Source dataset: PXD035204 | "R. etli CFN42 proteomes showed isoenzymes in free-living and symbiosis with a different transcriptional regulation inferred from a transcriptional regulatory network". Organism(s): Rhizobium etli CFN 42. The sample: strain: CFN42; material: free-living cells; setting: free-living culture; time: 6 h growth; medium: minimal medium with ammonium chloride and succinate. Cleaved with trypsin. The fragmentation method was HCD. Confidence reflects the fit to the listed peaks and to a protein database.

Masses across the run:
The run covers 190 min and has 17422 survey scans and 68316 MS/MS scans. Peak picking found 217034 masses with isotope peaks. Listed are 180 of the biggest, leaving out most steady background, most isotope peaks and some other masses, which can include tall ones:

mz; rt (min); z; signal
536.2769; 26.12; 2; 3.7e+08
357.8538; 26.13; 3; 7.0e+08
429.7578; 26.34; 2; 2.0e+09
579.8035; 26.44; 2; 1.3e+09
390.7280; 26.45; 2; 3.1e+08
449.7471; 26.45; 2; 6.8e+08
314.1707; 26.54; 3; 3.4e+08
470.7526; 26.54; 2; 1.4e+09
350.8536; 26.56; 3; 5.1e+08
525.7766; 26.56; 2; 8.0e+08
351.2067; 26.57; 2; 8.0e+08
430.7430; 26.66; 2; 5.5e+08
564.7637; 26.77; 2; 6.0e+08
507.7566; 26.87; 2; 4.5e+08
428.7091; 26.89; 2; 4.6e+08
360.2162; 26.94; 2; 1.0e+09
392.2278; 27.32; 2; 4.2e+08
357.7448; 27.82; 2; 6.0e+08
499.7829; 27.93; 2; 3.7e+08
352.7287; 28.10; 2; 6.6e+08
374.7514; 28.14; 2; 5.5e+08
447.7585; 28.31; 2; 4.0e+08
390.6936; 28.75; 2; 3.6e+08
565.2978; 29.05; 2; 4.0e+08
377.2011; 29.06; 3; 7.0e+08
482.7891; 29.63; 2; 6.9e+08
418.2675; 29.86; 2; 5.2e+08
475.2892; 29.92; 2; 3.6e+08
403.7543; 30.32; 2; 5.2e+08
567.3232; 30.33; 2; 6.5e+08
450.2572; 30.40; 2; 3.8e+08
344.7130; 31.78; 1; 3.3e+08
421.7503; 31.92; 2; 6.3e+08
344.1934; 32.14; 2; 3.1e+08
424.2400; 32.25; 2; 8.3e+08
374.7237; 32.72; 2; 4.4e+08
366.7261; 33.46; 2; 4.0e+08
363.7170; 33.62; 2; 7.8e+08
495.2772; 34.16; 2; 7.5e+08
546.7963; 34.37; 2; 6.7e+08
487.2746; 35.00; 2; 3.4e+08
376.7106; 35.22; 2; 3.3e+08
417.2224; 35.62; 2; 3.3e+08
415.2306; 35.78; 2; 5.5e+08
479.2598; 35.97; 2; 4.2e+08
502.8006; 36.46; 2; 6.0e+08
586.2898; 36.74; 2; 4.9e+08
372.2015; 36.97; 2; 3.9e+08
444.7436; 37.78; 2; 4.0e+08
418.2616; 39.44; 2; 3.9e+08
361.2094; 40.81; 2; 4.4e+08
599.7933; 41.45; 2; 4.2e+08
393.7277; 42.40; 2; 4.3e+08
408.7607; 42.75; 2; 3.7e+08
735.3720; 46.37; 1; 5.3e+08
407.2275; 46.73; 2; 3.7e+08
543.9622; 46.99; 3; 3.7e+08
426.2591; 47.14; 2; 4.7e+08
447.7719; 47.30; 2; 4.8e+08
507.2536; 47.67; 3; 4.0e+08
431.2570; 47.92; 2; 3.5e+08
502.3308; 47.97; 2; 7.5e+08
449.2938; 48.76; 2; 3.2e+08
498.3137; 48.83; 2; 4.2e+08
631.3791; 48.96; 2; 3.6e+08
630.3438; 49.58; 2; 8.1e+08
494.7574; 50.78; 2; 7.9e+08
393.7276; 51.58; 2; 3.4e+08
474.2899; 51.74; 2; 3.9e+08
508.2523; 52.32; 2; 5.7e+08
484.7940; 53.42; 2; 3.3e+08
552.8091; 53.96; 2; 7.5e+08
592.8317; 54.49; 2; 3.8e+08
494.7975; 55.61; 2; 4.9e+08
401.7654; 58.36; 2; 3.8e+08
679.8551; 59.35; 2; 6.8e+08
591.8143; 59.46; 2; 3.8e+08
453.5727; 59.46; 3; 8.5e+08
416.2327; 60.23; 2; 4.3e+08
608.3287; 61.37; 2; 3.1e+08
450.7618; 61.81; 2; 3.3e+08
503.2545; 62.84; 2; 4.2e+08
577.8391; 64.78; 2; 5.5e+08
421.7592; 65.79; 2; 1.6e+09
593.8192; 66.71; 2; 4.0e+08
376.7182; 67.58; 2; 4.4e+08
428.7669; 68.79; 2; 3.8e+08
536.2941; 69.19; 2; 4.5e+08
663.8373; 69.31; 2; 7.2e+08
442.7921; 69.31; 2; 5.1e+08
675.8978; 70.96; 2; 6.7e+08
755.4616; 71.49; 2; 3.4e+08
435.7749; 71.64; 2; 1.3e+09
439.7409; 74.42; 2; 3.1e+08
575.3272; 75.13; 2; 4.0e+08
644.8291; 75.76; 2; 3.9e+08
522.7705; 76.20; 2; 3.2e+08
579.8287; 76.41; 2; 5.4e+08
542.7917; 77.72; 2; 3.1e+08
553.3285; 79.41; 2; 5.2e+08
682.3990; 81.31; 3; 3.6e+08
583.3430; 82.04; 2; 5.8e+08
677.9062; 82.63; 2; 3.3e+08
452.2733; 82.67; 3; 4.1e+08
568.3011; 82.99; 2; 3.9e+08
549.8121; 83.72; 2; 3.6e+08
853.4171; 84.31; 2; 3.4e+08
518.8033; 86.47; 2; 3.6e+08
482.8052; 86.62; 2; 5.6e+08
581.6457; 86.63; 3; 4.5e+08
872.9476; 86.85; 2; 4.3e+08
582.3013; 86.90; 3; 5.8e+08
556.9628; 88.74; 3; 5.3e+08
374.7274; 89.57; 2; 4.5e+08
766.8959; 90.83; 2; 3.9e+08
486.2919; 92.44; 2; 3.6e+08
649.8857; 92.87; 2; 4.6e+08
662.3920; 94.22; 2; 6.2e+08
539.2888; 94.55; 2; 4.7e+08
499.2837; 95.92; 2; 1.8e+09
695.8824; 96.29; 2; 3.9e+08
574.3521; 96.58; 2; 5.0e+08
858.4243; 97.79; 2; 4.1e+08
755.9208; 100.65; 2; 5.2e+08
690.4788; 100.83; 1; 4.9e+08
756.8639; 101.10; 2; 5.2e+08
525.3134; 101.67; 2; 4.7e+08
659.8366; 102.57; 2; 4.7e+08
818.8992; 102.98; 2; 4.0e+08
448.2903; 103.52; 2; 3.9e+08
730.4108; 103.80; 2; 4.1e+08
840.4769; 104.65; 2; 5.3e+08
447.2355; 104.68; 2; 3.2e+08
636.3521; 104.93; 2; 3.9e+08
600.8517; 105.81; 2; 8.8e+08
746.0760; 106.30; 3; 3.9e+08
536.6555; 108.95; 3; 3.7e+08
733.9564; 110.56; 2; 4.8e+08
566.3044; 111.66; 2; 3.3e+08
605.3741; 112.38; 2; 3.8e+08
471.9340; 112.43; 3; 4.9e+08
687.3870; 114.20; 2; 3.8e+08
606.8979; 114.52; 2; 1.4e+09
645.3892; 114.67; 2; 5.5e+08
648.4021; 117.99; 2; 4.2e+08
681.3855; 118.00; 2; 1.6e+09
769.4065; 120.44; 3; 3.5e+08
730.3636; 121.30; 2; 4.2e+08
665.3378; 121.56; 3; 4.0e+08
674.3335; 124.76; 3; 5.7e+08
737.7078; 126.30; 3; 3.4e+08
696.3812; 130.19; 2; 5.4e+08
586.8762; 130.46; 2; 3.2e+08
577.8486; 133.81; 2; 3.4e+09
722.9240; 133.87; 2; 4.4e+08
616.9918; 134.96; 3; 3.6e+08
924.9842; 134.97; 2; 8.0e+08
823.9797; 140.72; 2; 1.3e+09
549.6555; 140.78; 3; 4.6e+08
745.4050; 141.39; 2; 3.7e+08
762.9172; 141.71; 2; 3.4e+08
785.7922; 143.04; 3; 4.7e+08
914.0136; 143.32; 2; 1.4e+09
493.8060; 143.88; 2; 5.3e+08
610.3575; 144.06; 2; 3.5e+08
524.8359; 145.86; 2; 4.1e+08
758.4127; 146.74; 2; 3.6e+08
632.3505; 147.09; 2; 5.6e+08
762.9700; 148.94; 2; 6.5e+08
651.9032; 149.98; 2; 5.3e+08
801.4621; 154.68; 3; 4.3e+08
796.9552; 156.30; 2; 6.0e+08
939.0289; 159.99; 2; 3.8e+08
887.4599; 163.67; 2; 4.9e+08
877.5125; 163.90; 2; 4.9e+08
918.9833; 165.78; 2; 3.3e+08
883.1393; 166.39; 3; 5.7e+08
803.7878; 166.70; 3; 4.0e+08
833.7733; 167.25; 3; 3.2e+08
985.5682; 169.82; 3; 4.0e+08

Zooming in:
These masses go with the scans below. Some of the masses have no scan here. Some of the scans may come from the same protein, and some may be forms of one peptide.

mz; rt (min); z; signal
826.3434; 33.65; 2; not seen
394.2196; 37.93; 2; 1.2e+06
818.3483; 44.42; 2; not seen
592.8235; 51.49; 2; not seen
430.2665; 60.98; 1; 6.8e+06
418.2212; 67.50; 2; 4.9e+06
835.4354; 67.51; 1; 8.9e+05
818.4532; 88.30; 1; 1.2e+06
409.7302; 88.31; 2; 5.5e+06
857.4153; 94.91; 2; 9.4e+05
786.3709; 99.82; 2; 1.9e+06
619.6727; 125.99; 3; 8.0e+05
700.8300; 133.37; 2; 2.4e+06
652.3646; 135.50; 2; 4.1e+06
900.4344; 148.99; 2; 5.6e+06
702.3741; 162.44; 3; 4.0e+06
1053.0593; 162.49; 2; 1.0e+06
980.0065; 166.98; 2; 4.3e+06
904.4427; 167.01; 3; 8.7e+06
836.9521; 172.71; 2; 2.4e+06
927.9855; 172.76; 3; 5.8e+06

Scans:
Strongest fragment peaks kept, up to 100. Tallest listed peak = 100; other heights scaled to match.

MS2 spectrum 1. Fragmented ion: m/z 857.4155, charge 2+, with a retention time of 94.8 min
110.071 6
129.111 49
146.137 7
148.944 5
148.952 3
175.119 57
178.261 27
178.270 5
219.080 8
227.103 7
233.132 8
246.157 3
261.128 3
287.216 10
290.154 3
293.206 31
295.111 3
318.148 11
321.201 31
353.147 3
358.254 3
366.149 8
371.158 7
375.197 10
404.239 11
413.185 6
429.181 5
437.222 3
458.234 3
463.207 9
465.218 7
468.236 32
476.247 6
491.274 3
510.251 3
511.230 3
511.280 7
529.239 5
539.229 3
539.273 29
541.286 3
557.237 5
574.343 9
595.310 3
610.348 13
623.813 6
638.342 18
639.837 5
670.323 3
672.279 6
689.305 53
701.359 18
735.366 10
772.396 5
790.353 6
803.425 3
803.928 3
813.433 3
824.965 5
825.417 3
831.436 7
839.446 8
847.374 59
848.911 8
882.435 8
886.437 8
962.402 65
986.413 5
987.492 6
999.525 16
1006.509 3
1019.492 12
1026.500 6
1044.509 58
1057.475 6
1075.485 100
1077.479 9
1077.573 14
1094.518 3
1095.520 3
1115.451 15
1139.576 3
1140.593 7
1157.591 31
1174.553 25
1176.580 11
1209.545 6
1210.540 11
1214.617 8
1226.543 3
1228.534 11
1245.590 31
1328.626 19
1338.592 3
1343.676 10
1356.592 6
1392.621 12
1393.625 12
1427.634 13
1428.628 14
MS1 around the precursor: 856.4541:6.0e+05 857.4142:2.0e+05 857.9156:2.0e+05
Explained peaks: 175.12 y1 +R, 246.16 y2 +A, 476.25 y4 +ET, 701.36 y6 +PQ, 772.40 y7 +A, 886.44 y8 +N, 987.49 y9 +T, 1044.51 y10 +G, 1157.59 y11 +L, 1343.68 y12 +W, 371.16 b4, 557.24 b5 +W, 670.32 b6 +L, 458.23 y4-H2O, 1026.50 y10-H2O, 1139.58 y11-H2O, 353.15 b4-H2O, 539.23 b5-H2O, 529.24 a5
Candidates:
1) SGPEWLGTNAPQETAR, 99%

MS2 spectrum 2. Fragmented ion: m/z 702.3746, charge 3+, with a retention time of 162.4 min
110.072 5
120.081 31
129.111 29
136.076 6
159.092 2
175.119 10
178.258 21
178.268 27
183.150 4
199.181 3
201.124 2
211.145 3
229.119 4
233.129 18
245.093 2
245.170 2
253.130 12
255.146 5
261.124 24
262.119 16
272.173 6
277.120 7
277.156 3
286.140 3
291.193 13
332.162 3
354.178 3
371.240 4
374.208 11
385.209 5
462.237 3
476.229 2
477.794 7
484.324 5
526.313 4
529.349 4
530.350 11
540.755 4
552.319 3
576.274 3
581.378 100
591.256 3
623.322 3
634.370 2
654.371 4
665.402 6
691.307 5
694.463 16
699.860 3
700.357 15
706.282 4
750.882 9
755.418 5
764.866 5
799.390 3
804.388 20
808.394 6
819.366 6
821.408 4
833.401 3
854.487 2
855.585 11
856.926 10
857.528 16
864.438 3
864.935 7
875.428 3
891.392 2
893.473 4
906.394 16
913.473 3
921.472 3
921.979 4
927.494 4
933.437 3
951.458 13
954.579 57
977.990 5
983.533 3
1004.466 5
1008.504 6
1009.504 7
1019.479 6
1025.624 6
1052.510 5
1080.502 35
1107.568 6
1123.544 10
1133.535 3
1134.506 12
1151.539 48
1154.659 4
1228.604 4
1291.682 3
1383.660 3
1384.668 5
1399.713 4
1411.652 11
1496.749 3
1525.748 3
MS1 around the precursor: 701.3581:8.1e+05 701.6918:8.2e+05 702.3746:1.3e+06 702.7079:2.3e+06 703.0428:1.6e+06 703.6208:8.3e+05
Explained peaks: 175.12 y1 +R, 272.17 y2 +P, 371.24 y3 +V, 484.32 y4 +I, 581.38 y5 +P, 291.19 y5^2, 694.46 y6 +L, 857.53 y7 +Y, 954.58 y8 +P, 477.79 y8^2, 1025.62 y9 +A, 1154.66 y10 +E, 277.12 b2 +FE, 691.31 b5 +REE, 804.39 b6 +L, 951.46 b7 +F, 476.23 b7^2, 1080.50 b8 +E, 540.76 b8^2, 1151.54 b9 +A, 576.27 b9^2, 1411.65 b11 +PY, 255.15 y2-NH3, 1133.54 b9-H2O, 1134.51 b9-NH3, 1052.51 a8, 1123.54 a9, 1383.66 a11, 183.15 internal-LP-CO, 211.15 internal-LP, 233.13 internal-PY-CO, 261.12 internal-PY, 277.16 internal-YL, 332.16 internal-APY, 374.21 internal-PYL, 120.08 immonium F, 136.08 immonium Y, 1384.67 a11 isotope
Candidates:
1) FEREELFEAPYLPIVPR, 99%
Apparently also in the isolation window: HGLGYSVFSSVQHEIALEVTQTIHR/4 at m/z 702.87, with 526.31 y4, 654.37 y5, 755.42 y6, 854.49 y7, 983.53 y8

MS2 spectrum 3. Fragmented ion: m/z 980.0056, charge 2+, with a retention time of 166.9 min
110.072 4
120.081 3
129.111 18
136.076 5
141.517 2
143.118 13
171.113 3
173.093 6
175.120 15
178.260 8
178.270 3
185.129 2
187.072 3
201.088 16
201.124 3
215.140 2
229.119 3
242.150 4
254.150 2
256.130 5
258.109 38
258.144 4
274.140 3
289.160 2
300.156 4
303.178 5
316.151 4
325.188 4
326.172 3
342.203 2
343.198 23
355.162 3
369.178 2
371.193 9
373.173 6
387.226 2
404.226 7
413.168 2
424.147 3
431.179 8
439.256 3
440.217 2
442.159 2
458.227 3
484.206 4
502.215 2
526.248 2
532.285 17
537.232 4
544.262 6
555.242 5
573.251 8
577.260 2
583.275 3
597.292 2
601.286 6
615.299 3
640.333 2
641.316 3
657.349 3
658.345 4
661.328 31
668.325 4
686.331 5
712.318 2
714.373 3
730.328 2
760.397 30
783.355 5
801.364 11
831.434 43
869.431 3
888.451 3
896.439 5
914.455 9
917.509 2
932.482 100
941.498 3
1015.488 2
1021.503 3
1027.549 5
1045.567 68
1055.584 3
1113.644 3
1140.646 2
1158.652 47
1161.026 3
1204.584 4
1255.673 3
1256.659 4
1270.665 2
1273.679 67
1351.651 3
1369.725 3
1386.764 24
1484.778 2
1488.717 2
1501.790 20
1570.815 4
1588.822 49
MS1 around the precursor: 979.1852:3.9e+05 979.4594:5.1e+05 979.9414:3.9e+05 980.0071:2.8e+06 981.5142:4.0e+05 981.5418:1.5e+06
Explained peaks: 175.12 y1 +R, 303.18 y2 +Q, 404.23 y3 +T, 532.29 y4 +Q, 661.33 y5 +E, 760.40 y6 +V, 831.43 y7 +A, 932.48 y8 +T, 1045.57 y9 +L, 1158.65 y10 +L, 1273.68 y11 +D, 1386.76 y12 +L, 1501.79 y13 +D, 1588.82 y14 +S, 201.09 b2 +AE, 258.11 b3 +G, 371.19 b4 +I, 458.23 b5 +S, 573.25 b6 +D, 686.33 b7 +L, 801.36 b8 +D, 914.46 b9 +L, 1140.65 y10-H2O, 1255.67 y11-H2O, 1256.66 y11-NH3, 1369.73 y12-NH3, 1570.82 y14-H2O, 440.22 b5-H2O, 555.24 b6-H2O, 668.33 b7-H2O, 783.36 b8-H2O, 896.44 b9-H2O, 173.09 a2, 343.20 a4, 658.35 a7, 143.12 internal-GI-CO, 171.11 internal-GI, 187.07 internal-EG, 201.12 internal-IS, 215.14 internal-LT, 229.12 internal-DL, 258.14 internal-GIS, 300.16 internal-EGI, 316.15 internal-ISD, 342.20 internal-LDL, 373.17 internal-GISD, 431.18 internal-SDLD
Candidates:
1) AEGISDLDLLTAVEQTQR, 99%

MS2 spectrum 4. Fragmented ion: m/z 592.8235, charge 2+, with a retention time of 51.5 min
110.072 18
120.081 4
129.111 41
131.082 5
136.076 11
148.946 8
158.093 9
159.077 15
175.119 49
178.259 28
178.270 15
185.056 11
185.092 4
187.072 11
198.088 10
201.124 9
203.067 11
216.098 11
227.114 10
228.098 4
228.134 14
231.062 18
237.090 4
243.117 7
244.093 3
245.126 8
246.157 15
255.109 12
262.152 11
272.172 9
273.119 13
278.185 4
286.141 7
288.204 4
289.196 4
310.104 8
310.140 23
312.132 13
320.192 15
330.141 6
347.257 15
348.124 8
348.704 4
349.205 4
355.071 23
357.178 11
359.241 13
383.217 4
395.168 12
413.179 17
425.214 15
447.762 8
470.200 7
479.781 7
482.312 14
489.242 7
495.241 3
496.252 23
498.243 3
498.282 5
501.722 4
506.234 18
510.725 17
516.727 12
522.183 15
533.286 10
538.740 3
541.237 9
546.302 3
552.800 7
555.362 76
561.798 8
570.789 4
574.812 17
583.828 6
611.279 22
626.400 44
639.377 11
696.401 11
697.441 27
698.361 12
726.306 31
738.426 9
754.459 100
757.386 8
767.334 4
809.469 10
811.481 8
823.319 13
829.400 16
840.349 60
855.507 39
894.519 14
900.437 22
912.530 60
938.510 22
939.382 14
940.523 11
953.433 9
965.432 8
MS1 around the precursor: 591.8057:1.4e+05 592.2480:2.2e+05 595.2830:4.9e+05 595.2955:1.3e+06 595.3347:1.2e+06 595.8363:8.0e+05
Explained peaks: no assignments
Candidates: unknown
Some peaks fit a peptide that may have been co-isolated: DDLNDDAYSR/2 at m/z 592.25, with 175.12 y1, 231.06 b2, 262.15 y2, 425.21 y3, 496.25 y4, 611.28 y5, 726.31 y6, 840.35 y7, 953.43 y8

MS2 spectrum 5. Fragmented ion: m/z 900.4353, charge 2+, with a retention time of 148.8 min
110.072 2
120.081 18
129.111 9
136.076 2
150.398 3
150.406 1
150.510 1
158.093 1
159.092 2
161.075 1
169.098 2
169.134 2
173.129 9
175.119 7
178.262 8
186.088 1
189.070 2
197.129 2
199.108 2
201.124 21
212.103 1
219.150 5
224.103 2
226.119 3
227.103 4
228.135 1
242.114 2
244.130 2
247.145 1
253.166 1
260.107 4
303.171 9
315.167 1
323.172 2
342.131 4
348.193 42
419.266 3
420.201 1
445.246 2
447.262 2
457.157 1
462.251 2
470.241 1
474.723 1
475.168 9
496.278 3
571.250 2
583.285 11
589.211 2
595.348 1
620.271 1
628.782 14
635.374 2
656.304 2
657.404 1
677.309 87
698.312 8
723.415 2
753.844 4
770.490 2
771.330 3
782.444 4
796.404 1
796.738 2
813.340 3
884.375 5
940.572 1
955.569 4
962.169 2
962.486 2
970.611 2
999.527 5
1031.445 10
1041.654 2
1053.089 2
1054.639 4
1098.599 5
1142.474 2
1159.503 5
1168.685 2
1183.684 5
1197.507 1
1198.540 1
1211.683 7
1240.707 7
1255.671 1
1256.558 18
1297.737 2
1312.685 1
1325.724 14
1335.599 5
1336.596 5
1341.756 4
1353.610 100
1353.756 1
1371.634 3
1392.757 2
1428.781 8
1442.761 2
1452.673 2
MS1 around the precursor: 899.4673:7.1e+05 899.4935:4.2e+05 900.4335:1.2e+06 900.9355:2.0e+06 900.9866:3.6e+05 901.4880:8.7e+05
Explained peaks: 175.12 y1 +R, 583.29 y5, 698.31 y6 +D, 813.34 y7 +D, 884.38 y8 +A, 1031.45 y9 +F, 1159.50 y10 +Q, 1256.56 y11 +P, 628.78 y11^2, 1353.61 y12 +P, 677.31 y12^2, 1452.67 y13 +V, 201.12 b2 +SL, 348.19 b3 +F, 447.26 b4 +V, 158.09 y1-NH3, 1142.47 y10-NH3, 571.25 y10-H2O^2, 620.27 y11-NH3^2, 1335.60 y12-H2O, 1336.60 y12-NH3, 173.13 a2, 419.27 a4, 169.13 internal-VP-CO, 197.13 internal-VP, 219.15 internal-FV-CO, 226.12 internal-PQ, 247.15 internal-FV, 323.17 internal-PPQ, 470.24 internal-PPQF, 656.30 internal-PPQFAD, 120.08 immonium F, 136.08 immonium Y
Candidates:
1) SLFVPPQFADDAYSSR, 99%

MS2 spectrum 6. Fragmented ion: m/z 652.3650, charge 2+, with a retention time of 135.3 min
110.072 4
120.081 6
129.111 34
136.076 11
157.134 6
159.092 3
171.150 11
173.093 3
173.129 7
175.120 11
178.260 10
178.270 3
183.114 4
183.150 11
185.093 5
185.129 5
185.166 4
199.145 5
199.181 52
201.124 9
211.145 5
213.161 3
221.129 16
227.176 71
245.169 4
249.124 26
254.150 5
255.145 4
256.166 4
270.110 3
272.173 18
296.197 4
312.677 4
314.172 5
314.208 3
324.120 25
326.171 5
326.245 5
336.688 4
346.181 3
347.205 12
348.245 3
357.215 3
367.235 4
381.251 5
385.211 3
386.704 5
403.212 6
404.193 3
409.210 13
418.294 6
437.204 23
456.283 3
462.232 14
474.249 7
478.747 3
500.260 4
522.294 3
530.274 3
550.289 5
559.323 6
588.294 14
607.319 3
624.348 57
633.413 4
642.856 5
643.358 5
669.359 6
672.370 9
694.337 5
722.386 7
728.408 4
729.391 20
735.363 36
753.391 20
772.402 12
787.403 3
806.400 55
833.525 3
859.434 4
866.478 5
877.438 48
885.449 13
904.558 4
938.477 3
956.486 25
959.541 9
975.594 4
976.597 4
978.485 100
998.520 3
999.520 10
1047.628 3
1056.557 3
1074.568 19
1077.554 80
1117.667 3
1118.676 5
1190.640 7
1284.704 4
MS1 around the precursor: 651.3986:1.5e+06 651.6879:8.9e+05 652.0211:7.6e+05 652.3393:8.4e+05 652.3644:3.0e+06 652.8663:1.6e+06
Explained peaks: 175.12 y1 +R, 272.17 y2 +P, 403.21 y3 +M, 474.25 y4 +A, 588.29 y5 +N, 735.36 y6 +F, 806.40 y7 +A, 877.44 y8 +A, 978.49 y9 +T, 1077.55 y10 +V, 1190.64 y11 +L, 227.18 b2 +IL, 326.25 b3 +V, 255.15 y2-NH3, 530.27 y10-H2O^2, 199.18 a2, 643.36 precursor-H2O^2, 173.09 internal-TA, 173.13 internal-VT-CO, 183.11 internal-VT-H2O, 185.17 internal-LV-CO, 201.12 internal-VT, 213.16 internal-LV, 296.20 internal-LVT-H2O, 314.21 internal-LVT, 404.19 internal-AAFN, 120.08 immonium F
Candidates:
1) ILVTAAFNAMPR, 99%

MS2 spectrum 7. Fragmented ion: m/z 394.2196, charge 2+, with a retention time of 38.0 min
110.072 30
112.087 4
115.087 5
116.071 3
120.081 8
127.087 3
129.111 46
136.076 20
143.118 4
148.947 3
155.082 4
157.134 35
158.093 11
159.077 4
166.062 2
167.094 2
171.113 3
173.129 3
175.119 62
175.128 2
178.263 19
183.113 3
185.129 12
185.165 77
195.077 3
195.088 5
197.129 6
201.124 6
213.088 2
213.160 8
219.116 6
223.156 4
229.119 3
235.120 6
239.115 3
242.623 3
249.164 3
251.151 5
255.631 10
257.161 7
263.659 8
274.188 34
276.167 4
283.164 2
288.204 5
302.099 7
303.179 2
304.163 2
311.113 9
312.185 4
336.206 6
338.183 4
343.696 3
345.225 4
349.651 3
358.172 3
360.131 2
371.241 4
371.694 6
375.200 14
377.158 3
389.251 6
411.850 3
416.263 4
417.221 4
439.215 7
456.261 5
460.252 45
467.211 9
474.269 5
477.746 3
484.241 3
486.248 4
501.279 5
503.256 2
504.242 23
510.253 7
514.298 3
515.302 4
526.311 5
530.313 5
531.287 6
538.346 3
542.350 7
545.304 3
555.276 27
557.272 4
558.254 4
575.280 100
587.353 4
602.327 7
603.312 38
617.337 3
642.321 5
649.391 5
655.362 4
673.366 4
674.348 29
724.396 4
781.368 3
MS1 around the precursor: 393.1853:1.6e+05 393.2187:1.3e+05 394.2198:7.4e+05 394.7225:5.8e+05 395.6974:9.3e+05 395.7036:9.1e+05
Explained peaks: 175.12 y1 +R, 474.27 y4 +DLA, 603.31 y5 +E, 674.35 y6 +A, 185.13 b2 +LA, 158.09 y1-NH3, 456.26 y4-H2O, 157.13 a2, 112.09 immonium R-NH3
Candidates:
1) LAEDLAR, 45%
2) LVDGEVR, 20%
3) IAEELGR, 10%
4) other, 25%
More than one peptide fits the precursor and some of the fragments.

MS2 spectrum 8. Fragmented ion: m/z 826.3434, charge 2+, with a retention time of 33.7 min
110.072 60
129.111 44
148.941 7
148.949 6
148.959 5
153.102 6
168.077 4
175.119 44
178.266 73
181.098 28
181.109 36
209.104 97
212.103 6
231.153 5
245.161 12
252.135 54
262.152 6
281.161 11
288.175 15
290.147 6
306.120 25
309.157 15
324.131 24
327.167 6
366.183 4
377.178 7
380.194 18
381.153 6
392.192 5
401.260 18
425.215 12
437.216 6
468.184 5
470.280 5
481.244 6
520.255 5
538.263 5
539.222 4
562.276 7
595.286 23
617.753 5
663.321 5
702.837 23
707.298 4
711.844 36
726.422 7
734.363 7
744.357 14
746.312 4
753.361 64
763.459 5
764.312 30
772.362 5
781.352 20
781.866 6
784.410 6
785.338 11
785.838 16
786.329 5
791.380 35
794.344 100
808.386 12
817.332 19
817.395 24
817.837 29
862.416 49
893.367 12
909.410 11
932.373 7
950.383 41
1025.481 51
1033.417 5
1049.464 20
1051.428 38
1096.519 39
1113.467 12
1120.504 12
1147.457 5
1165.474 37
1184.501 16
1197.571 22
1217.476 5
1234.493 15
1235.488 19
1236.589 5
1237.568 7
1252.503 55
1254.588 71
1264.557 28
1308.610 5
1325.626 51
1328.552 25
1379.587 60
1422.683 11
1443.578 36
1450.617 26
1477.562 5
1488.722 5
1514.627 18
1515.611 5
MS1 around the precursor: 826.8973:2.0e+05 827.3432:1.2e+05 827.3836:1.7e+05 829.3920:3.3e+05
Explained peaks: 175.12 y1 +R, 290.15 y2 +D, 437.22 y3 +F, 538.26 y4 +T, 595.29 y5 +G, 781.35 y7 +GE, 909.41 y8 +Q, 1113.47 y10 +GM[+15.9949], 1184.50 y11 +A, 1328.55 y13 +GS, 1443.58 y14 +D, 1514.63 y15 +A, 209.10 b2 +HA, 324.13 b3 +D, 381.15 b4 +G, 468.18 b5 +S, 539.22 b6 +A, 1477.56 b15, 520.26 y4-H2O, 707.30 y6-NH3, 1049.46 y10-CH4SO, 1120.50 y11-CH4SO, 1264.56 y13-CH4SO, 1379.59 y14-CH4SO, 1450.62 y15-CH4SO, 306.12 b3-H2O, 181.11 a2, 794.34 precursor-CH4SO^2, 817.33 precursor-H2O^2, 817.84 precursor-NH3^2, 110.07 immonium H
Candidates:
1) HADGSAGM[+15.9949]QGEGTFDR, 99%

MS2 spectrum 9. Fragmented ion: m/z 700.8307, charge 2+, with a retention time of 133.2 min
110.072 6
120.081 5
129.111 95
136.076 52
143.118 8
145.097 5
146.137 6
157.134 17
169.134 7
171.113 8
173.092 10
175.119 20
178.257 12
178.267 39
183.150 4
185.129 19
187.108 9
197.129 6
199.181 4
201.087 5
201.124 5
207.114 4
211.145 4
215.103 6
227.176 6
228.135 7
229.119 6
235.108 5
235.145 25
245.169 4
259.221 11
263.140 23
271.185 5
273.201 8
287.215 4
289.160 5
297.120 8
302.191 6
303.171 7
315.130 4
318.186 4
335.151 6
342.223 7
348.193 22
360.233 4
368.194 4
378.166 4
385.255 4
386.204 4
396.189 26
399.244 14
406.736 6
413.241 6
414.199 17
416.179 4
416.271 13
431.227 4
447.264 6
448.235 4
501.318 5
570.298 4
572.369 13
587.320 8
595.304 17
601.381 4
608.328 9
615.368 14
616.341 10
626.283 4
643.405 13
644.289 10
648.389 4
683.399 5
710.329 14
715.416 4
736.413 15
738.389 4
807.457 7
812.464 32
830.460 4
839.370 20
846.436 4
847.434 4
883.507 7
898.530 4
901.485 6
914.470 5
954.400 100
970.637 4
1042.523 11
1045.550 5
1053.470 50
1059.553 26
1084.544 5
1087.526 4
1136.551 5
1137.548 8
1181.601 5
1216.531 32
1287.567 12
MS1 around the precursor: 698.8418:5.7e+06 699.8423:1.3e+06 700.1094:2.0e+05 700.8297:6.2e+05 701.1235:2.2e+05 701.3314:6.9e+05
Explained peaks: 175.12 y1 +R, 335.15 y2 +C[+57.0215], 448.24 y3 +L, 595.30 y4 +F, 710.33 y5 +D, 839.37 y6 +E, 954.40 y7 +D, 1053.47 y8 +V, 1216.53 y9 +Y, 1287.57 y10 +A, 644.29 y10^2, 185.13 b2 +LA, 348.19 b3 +Y, 447.26 b4 +V, 157.13 a2, 378.17 internal-YVD, 120.08 immonium F, 136.08 immonium Y
Candidates:
1) LAYVDEDFLC[+57.0215]R, 99%

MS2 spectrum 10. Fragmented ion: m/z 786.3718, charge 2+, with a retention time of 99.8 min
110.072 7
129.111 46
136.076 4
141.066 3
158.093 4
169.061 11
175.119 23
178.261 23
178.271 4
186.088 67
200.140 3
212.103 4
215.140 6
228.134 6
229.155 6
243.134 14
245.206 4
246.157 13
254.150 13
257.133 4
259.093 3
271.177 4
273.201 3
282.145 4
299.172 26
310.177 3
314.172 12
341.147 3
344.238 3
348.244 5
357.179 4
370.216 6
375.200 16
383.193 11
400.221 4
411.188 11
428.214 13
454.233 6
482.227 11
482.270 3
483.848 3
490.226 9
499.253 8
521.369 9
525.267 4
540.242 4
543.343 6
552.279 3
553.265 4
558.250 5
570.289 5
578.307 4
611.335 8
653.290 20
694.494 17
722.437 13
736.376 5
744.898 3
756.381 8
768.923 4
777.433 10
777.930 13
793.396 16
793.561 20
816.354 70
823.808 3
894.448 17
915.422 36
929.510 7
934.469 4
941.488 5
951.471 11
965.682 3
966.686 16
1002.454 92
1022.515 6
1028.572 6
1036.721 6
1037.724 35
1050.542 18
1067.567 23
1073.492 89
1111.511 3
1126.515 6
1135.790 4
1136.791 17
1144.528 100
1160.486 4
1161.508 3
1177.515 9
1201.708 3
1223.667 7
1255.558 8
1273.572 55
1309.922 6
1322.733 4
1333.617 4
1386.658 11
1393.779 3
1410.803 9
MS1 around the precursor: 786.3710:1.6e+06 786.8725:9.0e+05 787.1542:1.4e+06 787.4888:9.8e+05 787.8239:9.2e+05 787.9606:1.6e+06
Explained peaks: 175.12 y1 +R, 246.16 y2 +A, 375.20 y3 +E, 490.23 y4 +D, 653.29 y5 +Y, 816.35 y6 +Y, 915.42 y7 +V, 1002.45 y8 +S, 1073.49 y9 +A, 1144.53 y10 +A, 1273.57 y11 +E, 1386.66 y12 +L, 186.09 b2 +AN, 299.17 b3 +L, 428.21 b4 +E, 499.25 b5 +A, 570.29 b6 +A, 1126.52 y10-H2O, 1255.56 y11-H2O, 169.06 b2-NH3, 282.15 b3-NH3, 411.19 b4-NH3, 482.23 b5-NH3, 552.28 b6-H2O, 553.27 b6-NH3, 158.09 a2, 271.18 a3, 400.22 a4, 200.14 internal-NL-CO, 215.14 internal-LE-CO, 228.13 internal-NL, 243.13 internal-LE, 314.17 internal-LEA, 357.18 internal-NLE, 136.08 immonium Y
Candidates:
1) ANLEAASVYYDEAR, 99%

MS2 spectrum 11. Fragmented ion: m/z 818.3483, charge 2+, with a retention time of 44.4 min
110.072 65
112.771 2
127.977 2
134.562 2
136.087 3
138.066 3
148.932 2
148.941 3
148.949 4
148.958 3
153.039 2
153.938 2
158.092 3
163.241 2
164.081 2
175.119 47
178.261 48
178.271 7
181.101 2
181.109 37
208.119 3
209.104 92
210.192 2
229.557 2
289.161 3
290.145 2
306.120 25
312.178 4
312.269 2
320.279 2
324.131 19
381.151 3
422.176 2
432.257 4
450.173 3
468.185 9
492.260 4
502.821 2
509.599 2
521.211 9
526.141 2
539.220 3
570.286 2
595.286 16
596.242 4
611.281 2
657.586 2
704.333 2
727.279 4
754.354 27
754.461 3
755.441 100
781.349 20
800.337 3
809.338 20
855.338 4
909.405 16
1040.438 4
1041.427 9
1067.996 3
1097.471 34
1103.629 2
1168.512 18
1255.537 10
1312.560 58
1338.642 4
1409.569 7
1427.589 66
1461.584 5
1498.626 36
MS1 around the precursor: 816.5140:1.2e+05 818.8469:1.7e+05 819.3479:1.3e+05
Compared with scan 8, the neutral mass is about 15.99 Da lighter. The peaks in common include that scan's b4, b5, b6, y1, y2, y5, y7 and y8. Shifted by that mass: that scan's b15 to 1461.58, y10 to 1097.47, y11 to 1168.51, y13 to 1312.56, y14 to 1427.59.
Explained peaks: 175.12 y1 +R, 290.15 y2 +D, 595.29 y5 +GTF, 781.35 y7 +GE, 909.41 y8 +Q, 1040.44 y9 +M, 1097.47 y10 +G, 1168.51 y11 +A, 1255.54 y12 +S, 1312.56 y13 +G, 1427.59 y14 +D, 1498.63 y15 +A, 209.10 b2 +HA, 324.13 b3 +D, 381.15 b4 +G, 468.19 b5 +S, 539.22 b6 +A, 596.24 b7 +G, 727.28 b8 +M, 855.34 b9 +Q, 521.21 b11^2 +GE, 1461.58 b15, 158.09 y1-NH3, 1409.57 y14-H2O, 306.12 b3-H2O, 450.17 b5-H2O, 181.11 a2, 809.34 precursor-H2O^2, 110.07 immonium H
Candidates:
1) HADGSAGMQGEGTFDR, 99%

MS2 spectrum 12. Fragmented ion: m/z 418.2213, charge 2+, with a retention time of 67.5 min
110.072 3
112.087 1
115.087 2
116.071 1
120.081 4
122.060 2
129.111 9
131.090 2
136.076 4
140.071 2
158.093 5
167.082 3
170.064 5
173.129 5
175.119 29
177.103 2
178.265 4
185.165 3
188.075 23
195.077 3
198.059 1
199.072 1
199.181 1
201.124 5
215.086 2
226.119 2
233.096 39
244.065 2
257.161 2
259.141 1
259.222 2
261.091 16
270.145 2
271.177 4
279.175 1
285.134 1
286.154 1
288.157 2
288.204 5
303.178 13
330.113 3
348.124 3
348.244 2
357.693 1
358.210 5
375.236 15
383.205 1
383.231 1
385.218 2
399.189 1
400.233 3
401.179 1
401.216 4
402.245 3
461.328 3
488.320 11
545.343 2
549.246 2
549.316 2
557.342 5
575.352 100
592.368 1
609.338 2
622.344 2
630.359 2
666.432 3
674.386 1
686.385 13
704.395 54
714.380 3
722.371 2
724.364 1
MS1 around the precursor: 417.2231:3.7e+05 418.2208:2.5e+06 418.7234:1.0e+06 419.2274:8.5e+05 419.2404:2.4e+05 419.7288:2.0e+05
Explained peaks: 175.12 y1 +R, 288.20 y2 +L, 375.24 y3 +S, 488.32 y4 +L, 575.35 y5 +S, 704.40 y6 +E, 261.09 b2 +ME, 348.12 b3 +S, 158.09 y1-NH3, 271.18 y2-NH3, 358.21 y3-NH3, 557.34 y5-H2O, 279.18 y5-H2O^2, 686.39 y6-H2O, 330.11 b3-H2O, 233.10 a2, 173.13 internal-SL-CO, 201.12 internal-SL, 270.15 internal-SLS-H2O, 288.16 internal-SLS, 112.09 immonium R-NH3
Candidates:
1) MESLSLR, 99%

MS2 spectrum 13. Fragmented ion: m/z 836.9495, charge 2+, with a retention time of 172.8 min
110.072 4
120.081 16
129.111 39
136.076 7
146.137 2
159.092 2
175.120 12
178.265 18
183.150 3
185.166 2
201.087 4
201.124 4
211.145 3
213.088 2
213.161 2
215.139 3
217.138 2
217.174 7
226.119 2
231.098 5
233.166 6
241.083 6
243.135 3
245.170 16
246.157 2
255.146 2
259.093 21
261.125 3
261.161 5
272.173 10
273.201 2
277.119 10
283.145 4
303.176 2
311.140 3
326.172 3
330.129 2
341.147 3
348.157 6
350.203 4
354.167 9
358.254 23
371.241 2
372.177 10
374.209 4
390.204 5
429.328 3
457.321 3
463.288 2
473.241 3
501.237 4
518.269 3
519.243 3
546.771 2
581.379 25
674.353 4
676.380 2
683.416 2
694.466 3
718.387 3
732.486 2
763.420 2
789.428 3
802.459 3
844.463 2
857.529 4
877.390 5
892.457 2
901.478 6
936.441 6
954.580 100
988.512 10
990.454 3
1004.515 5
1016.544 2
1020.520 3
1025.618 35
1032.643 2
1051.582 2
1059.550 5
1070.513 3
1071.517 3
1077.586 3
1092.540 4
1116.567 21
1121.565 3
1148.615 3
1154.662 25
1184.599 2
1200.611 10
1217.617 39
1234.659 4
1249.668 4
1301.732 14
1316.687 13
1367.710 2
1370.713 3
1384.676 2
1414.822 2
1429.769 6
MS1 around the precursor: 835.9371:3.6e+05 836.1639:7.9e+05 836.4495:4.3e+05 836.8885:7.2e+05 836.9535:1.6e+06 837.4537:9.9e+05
Relative to scan 2, this peptide measures about 432.22 Da lighter. Recurring here: that scan's y2, y3, y5, y6, y7, y8, y9 and y10. Moved by the same mass: scan 2's b5 to 259.09 (b2 here), b6 to 372.18 (b3 here), b7 to 519.24 (b4 here).
Explained peaks: 175.12 y1 +R, 272.17 y2 +P, 371.24 y3 +V, 581.38 y5 +PI, 694.47 y6 +L, 857.53 y7 +Y, 954.58 y8 +P, 1025.62 y9 +A, 1154.66 y10 +E, 1301.73 y11 +F, 1414.82 y12 +L, 259.09 b2 +EE, 372.18 b3 +L, 519.24 b4 +F, 255.15 y2-NH3, 763.42 y13-H2O^2, 241.08 b2-H2O, 354.17 b3-H2O, 501.24 b4-H2O, 231.10 a2, 183.15 internal-LP-CO, 185.17 internal-IV-CO, 201.09 internal-EA, 211.15 internal-LP, 213.16 internal-IV, 215.14 internal-EL-CO, 233.17 internal-LF-CO, 243.14 internal-EL, 261.13 internal-PY, 261.16 internal-LF, 277.12 internal-FE, 348.16 internal-FEA, 374.21 internal-PYL, 390.20 internal-ELF, 683.42 internal-PYLPIV, 120.08 immonium F, 136.08 immonium Y
Candidates:
1) EELFEAPYLPIVPR, 99%

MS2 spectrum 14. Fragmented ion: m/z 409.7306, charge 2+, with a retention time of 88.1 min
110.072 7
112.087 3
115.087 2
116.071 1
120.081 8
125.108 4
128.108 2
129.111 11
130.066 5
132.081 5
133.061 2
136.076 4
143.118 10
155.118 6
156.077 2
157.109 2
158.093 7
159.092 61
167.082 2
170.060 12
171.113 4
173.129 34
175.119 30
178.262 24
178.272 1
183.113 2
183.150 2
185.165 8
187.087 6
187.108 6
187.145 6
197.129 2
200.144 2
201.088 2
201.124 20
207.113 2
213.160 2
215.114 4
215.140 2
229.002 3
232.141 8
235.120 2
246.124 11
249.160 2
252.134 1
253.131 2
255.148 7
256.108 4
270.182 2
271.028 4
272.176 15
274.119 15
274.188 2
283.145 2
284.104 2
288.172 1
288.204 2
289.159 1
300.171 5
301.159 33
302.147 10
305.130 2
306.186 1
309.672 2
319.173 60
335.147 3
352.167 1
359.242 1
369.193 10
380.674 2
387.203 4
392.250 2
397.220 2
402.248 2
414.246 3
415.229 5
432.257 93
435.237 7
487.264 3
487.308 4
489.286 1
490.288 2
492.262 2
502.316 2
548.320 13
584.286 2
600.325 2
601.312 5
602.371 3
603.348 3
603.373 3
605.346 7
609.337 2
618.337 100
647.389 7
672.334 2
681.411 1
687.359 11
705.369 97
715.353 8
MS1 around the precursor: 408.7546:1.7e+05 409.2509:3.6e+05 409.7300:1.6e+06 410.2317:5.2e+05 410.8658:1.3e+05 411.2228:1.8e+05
Explained peaks: 175.12 y1 +R, 232.14 y2 +G, 319.17 y3 +S, 432.26 y4 +L, 618.34 y5 +W, 309.67 y5^2, 705.37 y6 +S, 201.12 b2 +LS, 387.20 b3 +W, 157.11 y1-H2O, 158.09 y1-NH3, 215.11 y2-NH3, 301.16 y3-H2O, 302.15 y3-NH3, 414.25 y4-H2O, 415.23 y4-NH3, 600.33 y5-H2O, 601.31 y5-NH3, 687.36 y6-H2O, 183.11 b2-H2O, 369.19 b3-H2O, 173.13 a2, 246.12 internal-SW-CO, 256.11 internal-SW-H2O, 272.18 internal-WL-CO, 274.12 internal-SW, 300.17 internal-WL, 112.09 immonium R-NH3, 159.09 immonium W
Candidates:
1) LSWLSGR, 99%

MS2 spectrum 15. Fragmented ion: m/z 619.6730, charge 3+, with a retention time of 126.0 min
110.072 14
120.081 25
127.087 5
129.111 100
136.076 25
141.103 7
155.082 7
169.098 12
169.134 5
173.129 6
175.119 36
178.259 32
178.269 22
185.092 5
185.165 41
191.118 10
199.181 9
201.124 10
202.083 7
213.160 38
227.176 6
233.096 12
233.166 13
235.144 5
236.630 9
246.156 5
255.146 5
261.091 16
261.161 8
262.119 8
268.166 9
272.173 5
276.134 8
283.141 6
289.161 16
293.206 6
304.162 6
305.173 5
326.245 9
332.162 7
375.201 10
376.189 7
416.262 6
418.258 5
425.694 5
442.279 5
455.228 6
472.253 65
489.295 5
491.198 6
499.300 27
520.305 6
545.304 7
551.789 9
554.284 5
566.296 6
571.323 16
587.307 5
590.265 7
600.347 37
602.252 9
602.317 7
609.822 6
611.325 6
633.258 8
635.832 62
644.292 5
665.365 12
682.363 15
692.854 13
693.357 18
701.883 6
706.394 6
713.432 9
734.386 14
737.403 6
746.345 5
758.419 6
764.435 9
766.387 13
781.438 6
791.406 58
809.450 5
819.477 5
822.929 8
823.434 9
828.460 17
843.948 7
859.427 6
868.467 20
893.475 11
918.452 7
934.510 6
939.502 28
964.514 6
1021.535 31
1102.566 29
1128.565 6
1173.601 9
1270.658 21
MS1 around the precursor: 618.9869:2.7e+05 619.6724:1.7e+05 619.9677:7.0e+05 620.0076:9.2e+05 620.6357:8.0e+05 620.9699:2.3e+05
Explained peaks: 175.12 y1 +R, 416.26 y3 +QI, 545.30 y4 +E, 682.36 y5 +H, 781.44 y6 +V, 868.47 y7 +S, 939.50 y8 +A, 1102.57 y9 +Y, 551.79 y9^2, 1173.60 y10 +A, 587.31 y10^2, 1270.66 y11 +P, 635.83 y11^2, 692.85 y12^2 +N, 766.39 y13^2 +F, 822.93 y14^2 +L, 213.16 b2 +VL, 326.25 b3 +L, 185.17 a2, 283.14 internal-NPA, 332.16 internal-PAY, 375.20 internal-LFN, 472.25 internal-LFNP, 110.07 immonium H, 120.08 immonium F, 136.08 immonium Y, 693.36 y12^2 isotope, 823.43 y14^2 isotope
Candidates:
1) VLLFNPAYASVHEQIR, 99%

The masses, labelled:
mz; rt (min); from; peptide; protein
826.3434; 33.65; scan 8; HADGSAGM[+15.9949]QGEGTFDR; pcm2
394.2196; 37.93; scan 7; LAEDLAR (only a guess); Probable molecular chaperone heat shock protein, Hsp70 family (Q2KAM8), if the peptide is right
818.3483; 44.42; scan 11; HADGSAGMQGEGTFDR; pcm2
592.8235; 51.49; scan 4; not assigned; -
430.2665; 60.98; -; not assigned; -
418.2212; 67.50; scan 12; MESLSLR; pcm2
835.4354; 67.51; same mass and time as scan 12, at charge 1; MESLSLR; pcm2
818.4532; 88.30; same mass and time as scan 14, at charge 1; LSWLSGR; Probable glutathione S-transferase protein (Q2KAY5)
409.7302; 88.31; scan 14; LSWLSGR; Probable glutathione S-transferase protein (Q2KAY5)
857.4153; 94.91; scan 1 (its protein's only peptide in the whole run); SGPEWLGTNAPQETAR; gstc (rests on one peptide)
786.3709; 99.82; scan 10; ANLEAASVYYDEAR; AMP nucleosidase (Q2KD45)
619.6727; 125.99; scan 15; VLLFNPAYASVHEQIR; Probable glutathione S-transferase protein (Q2KAY5)
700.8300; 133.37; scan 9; LAYVDEDFLC[+57.0215]R; AMP nucleosidase (Q2KD45)
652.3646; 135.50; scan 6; ILVTAAFNAMPR; pcm2
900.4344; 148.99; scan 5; SLFVPPQFADDAYSSR; pcm2
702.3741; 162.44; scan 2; FEREELFEAPYLPIVPR; pcm2
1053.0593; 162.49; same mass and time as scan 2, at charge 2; FEREELFEAPYLPIVPR; pcm2
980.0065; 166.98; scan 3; AEGISDLDLLTAVEQTQR; pcm2
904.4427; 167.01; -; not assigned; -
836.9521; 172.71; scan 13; EELFEAPYLPIVPR; pcm2
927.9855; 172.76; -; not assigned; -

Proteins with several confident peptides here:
- Scans 2, 3, 5, 6, 8, 11, 12 and 13: 7 peptides of Protein-L-isoaspartate O-methyltransferase (pcm2, Q2K965). These scans cover residues 20-53, 122-128, 134-161 and 196-212 of its 217 residues.
- Scans 9 and 10: 2 peptides of AMP nucleosidase (RHE_CH00419, Q2KD45). These scans cover residues 100-110 and 163-176 of its 341 residues.
- Scans 14 and 15: 2 peptides of Probable glutathione S-transferase protein (RHE_CH01196, Q2KAY5). These scans cover residues 107-122 and 129-135 of its 223 residues.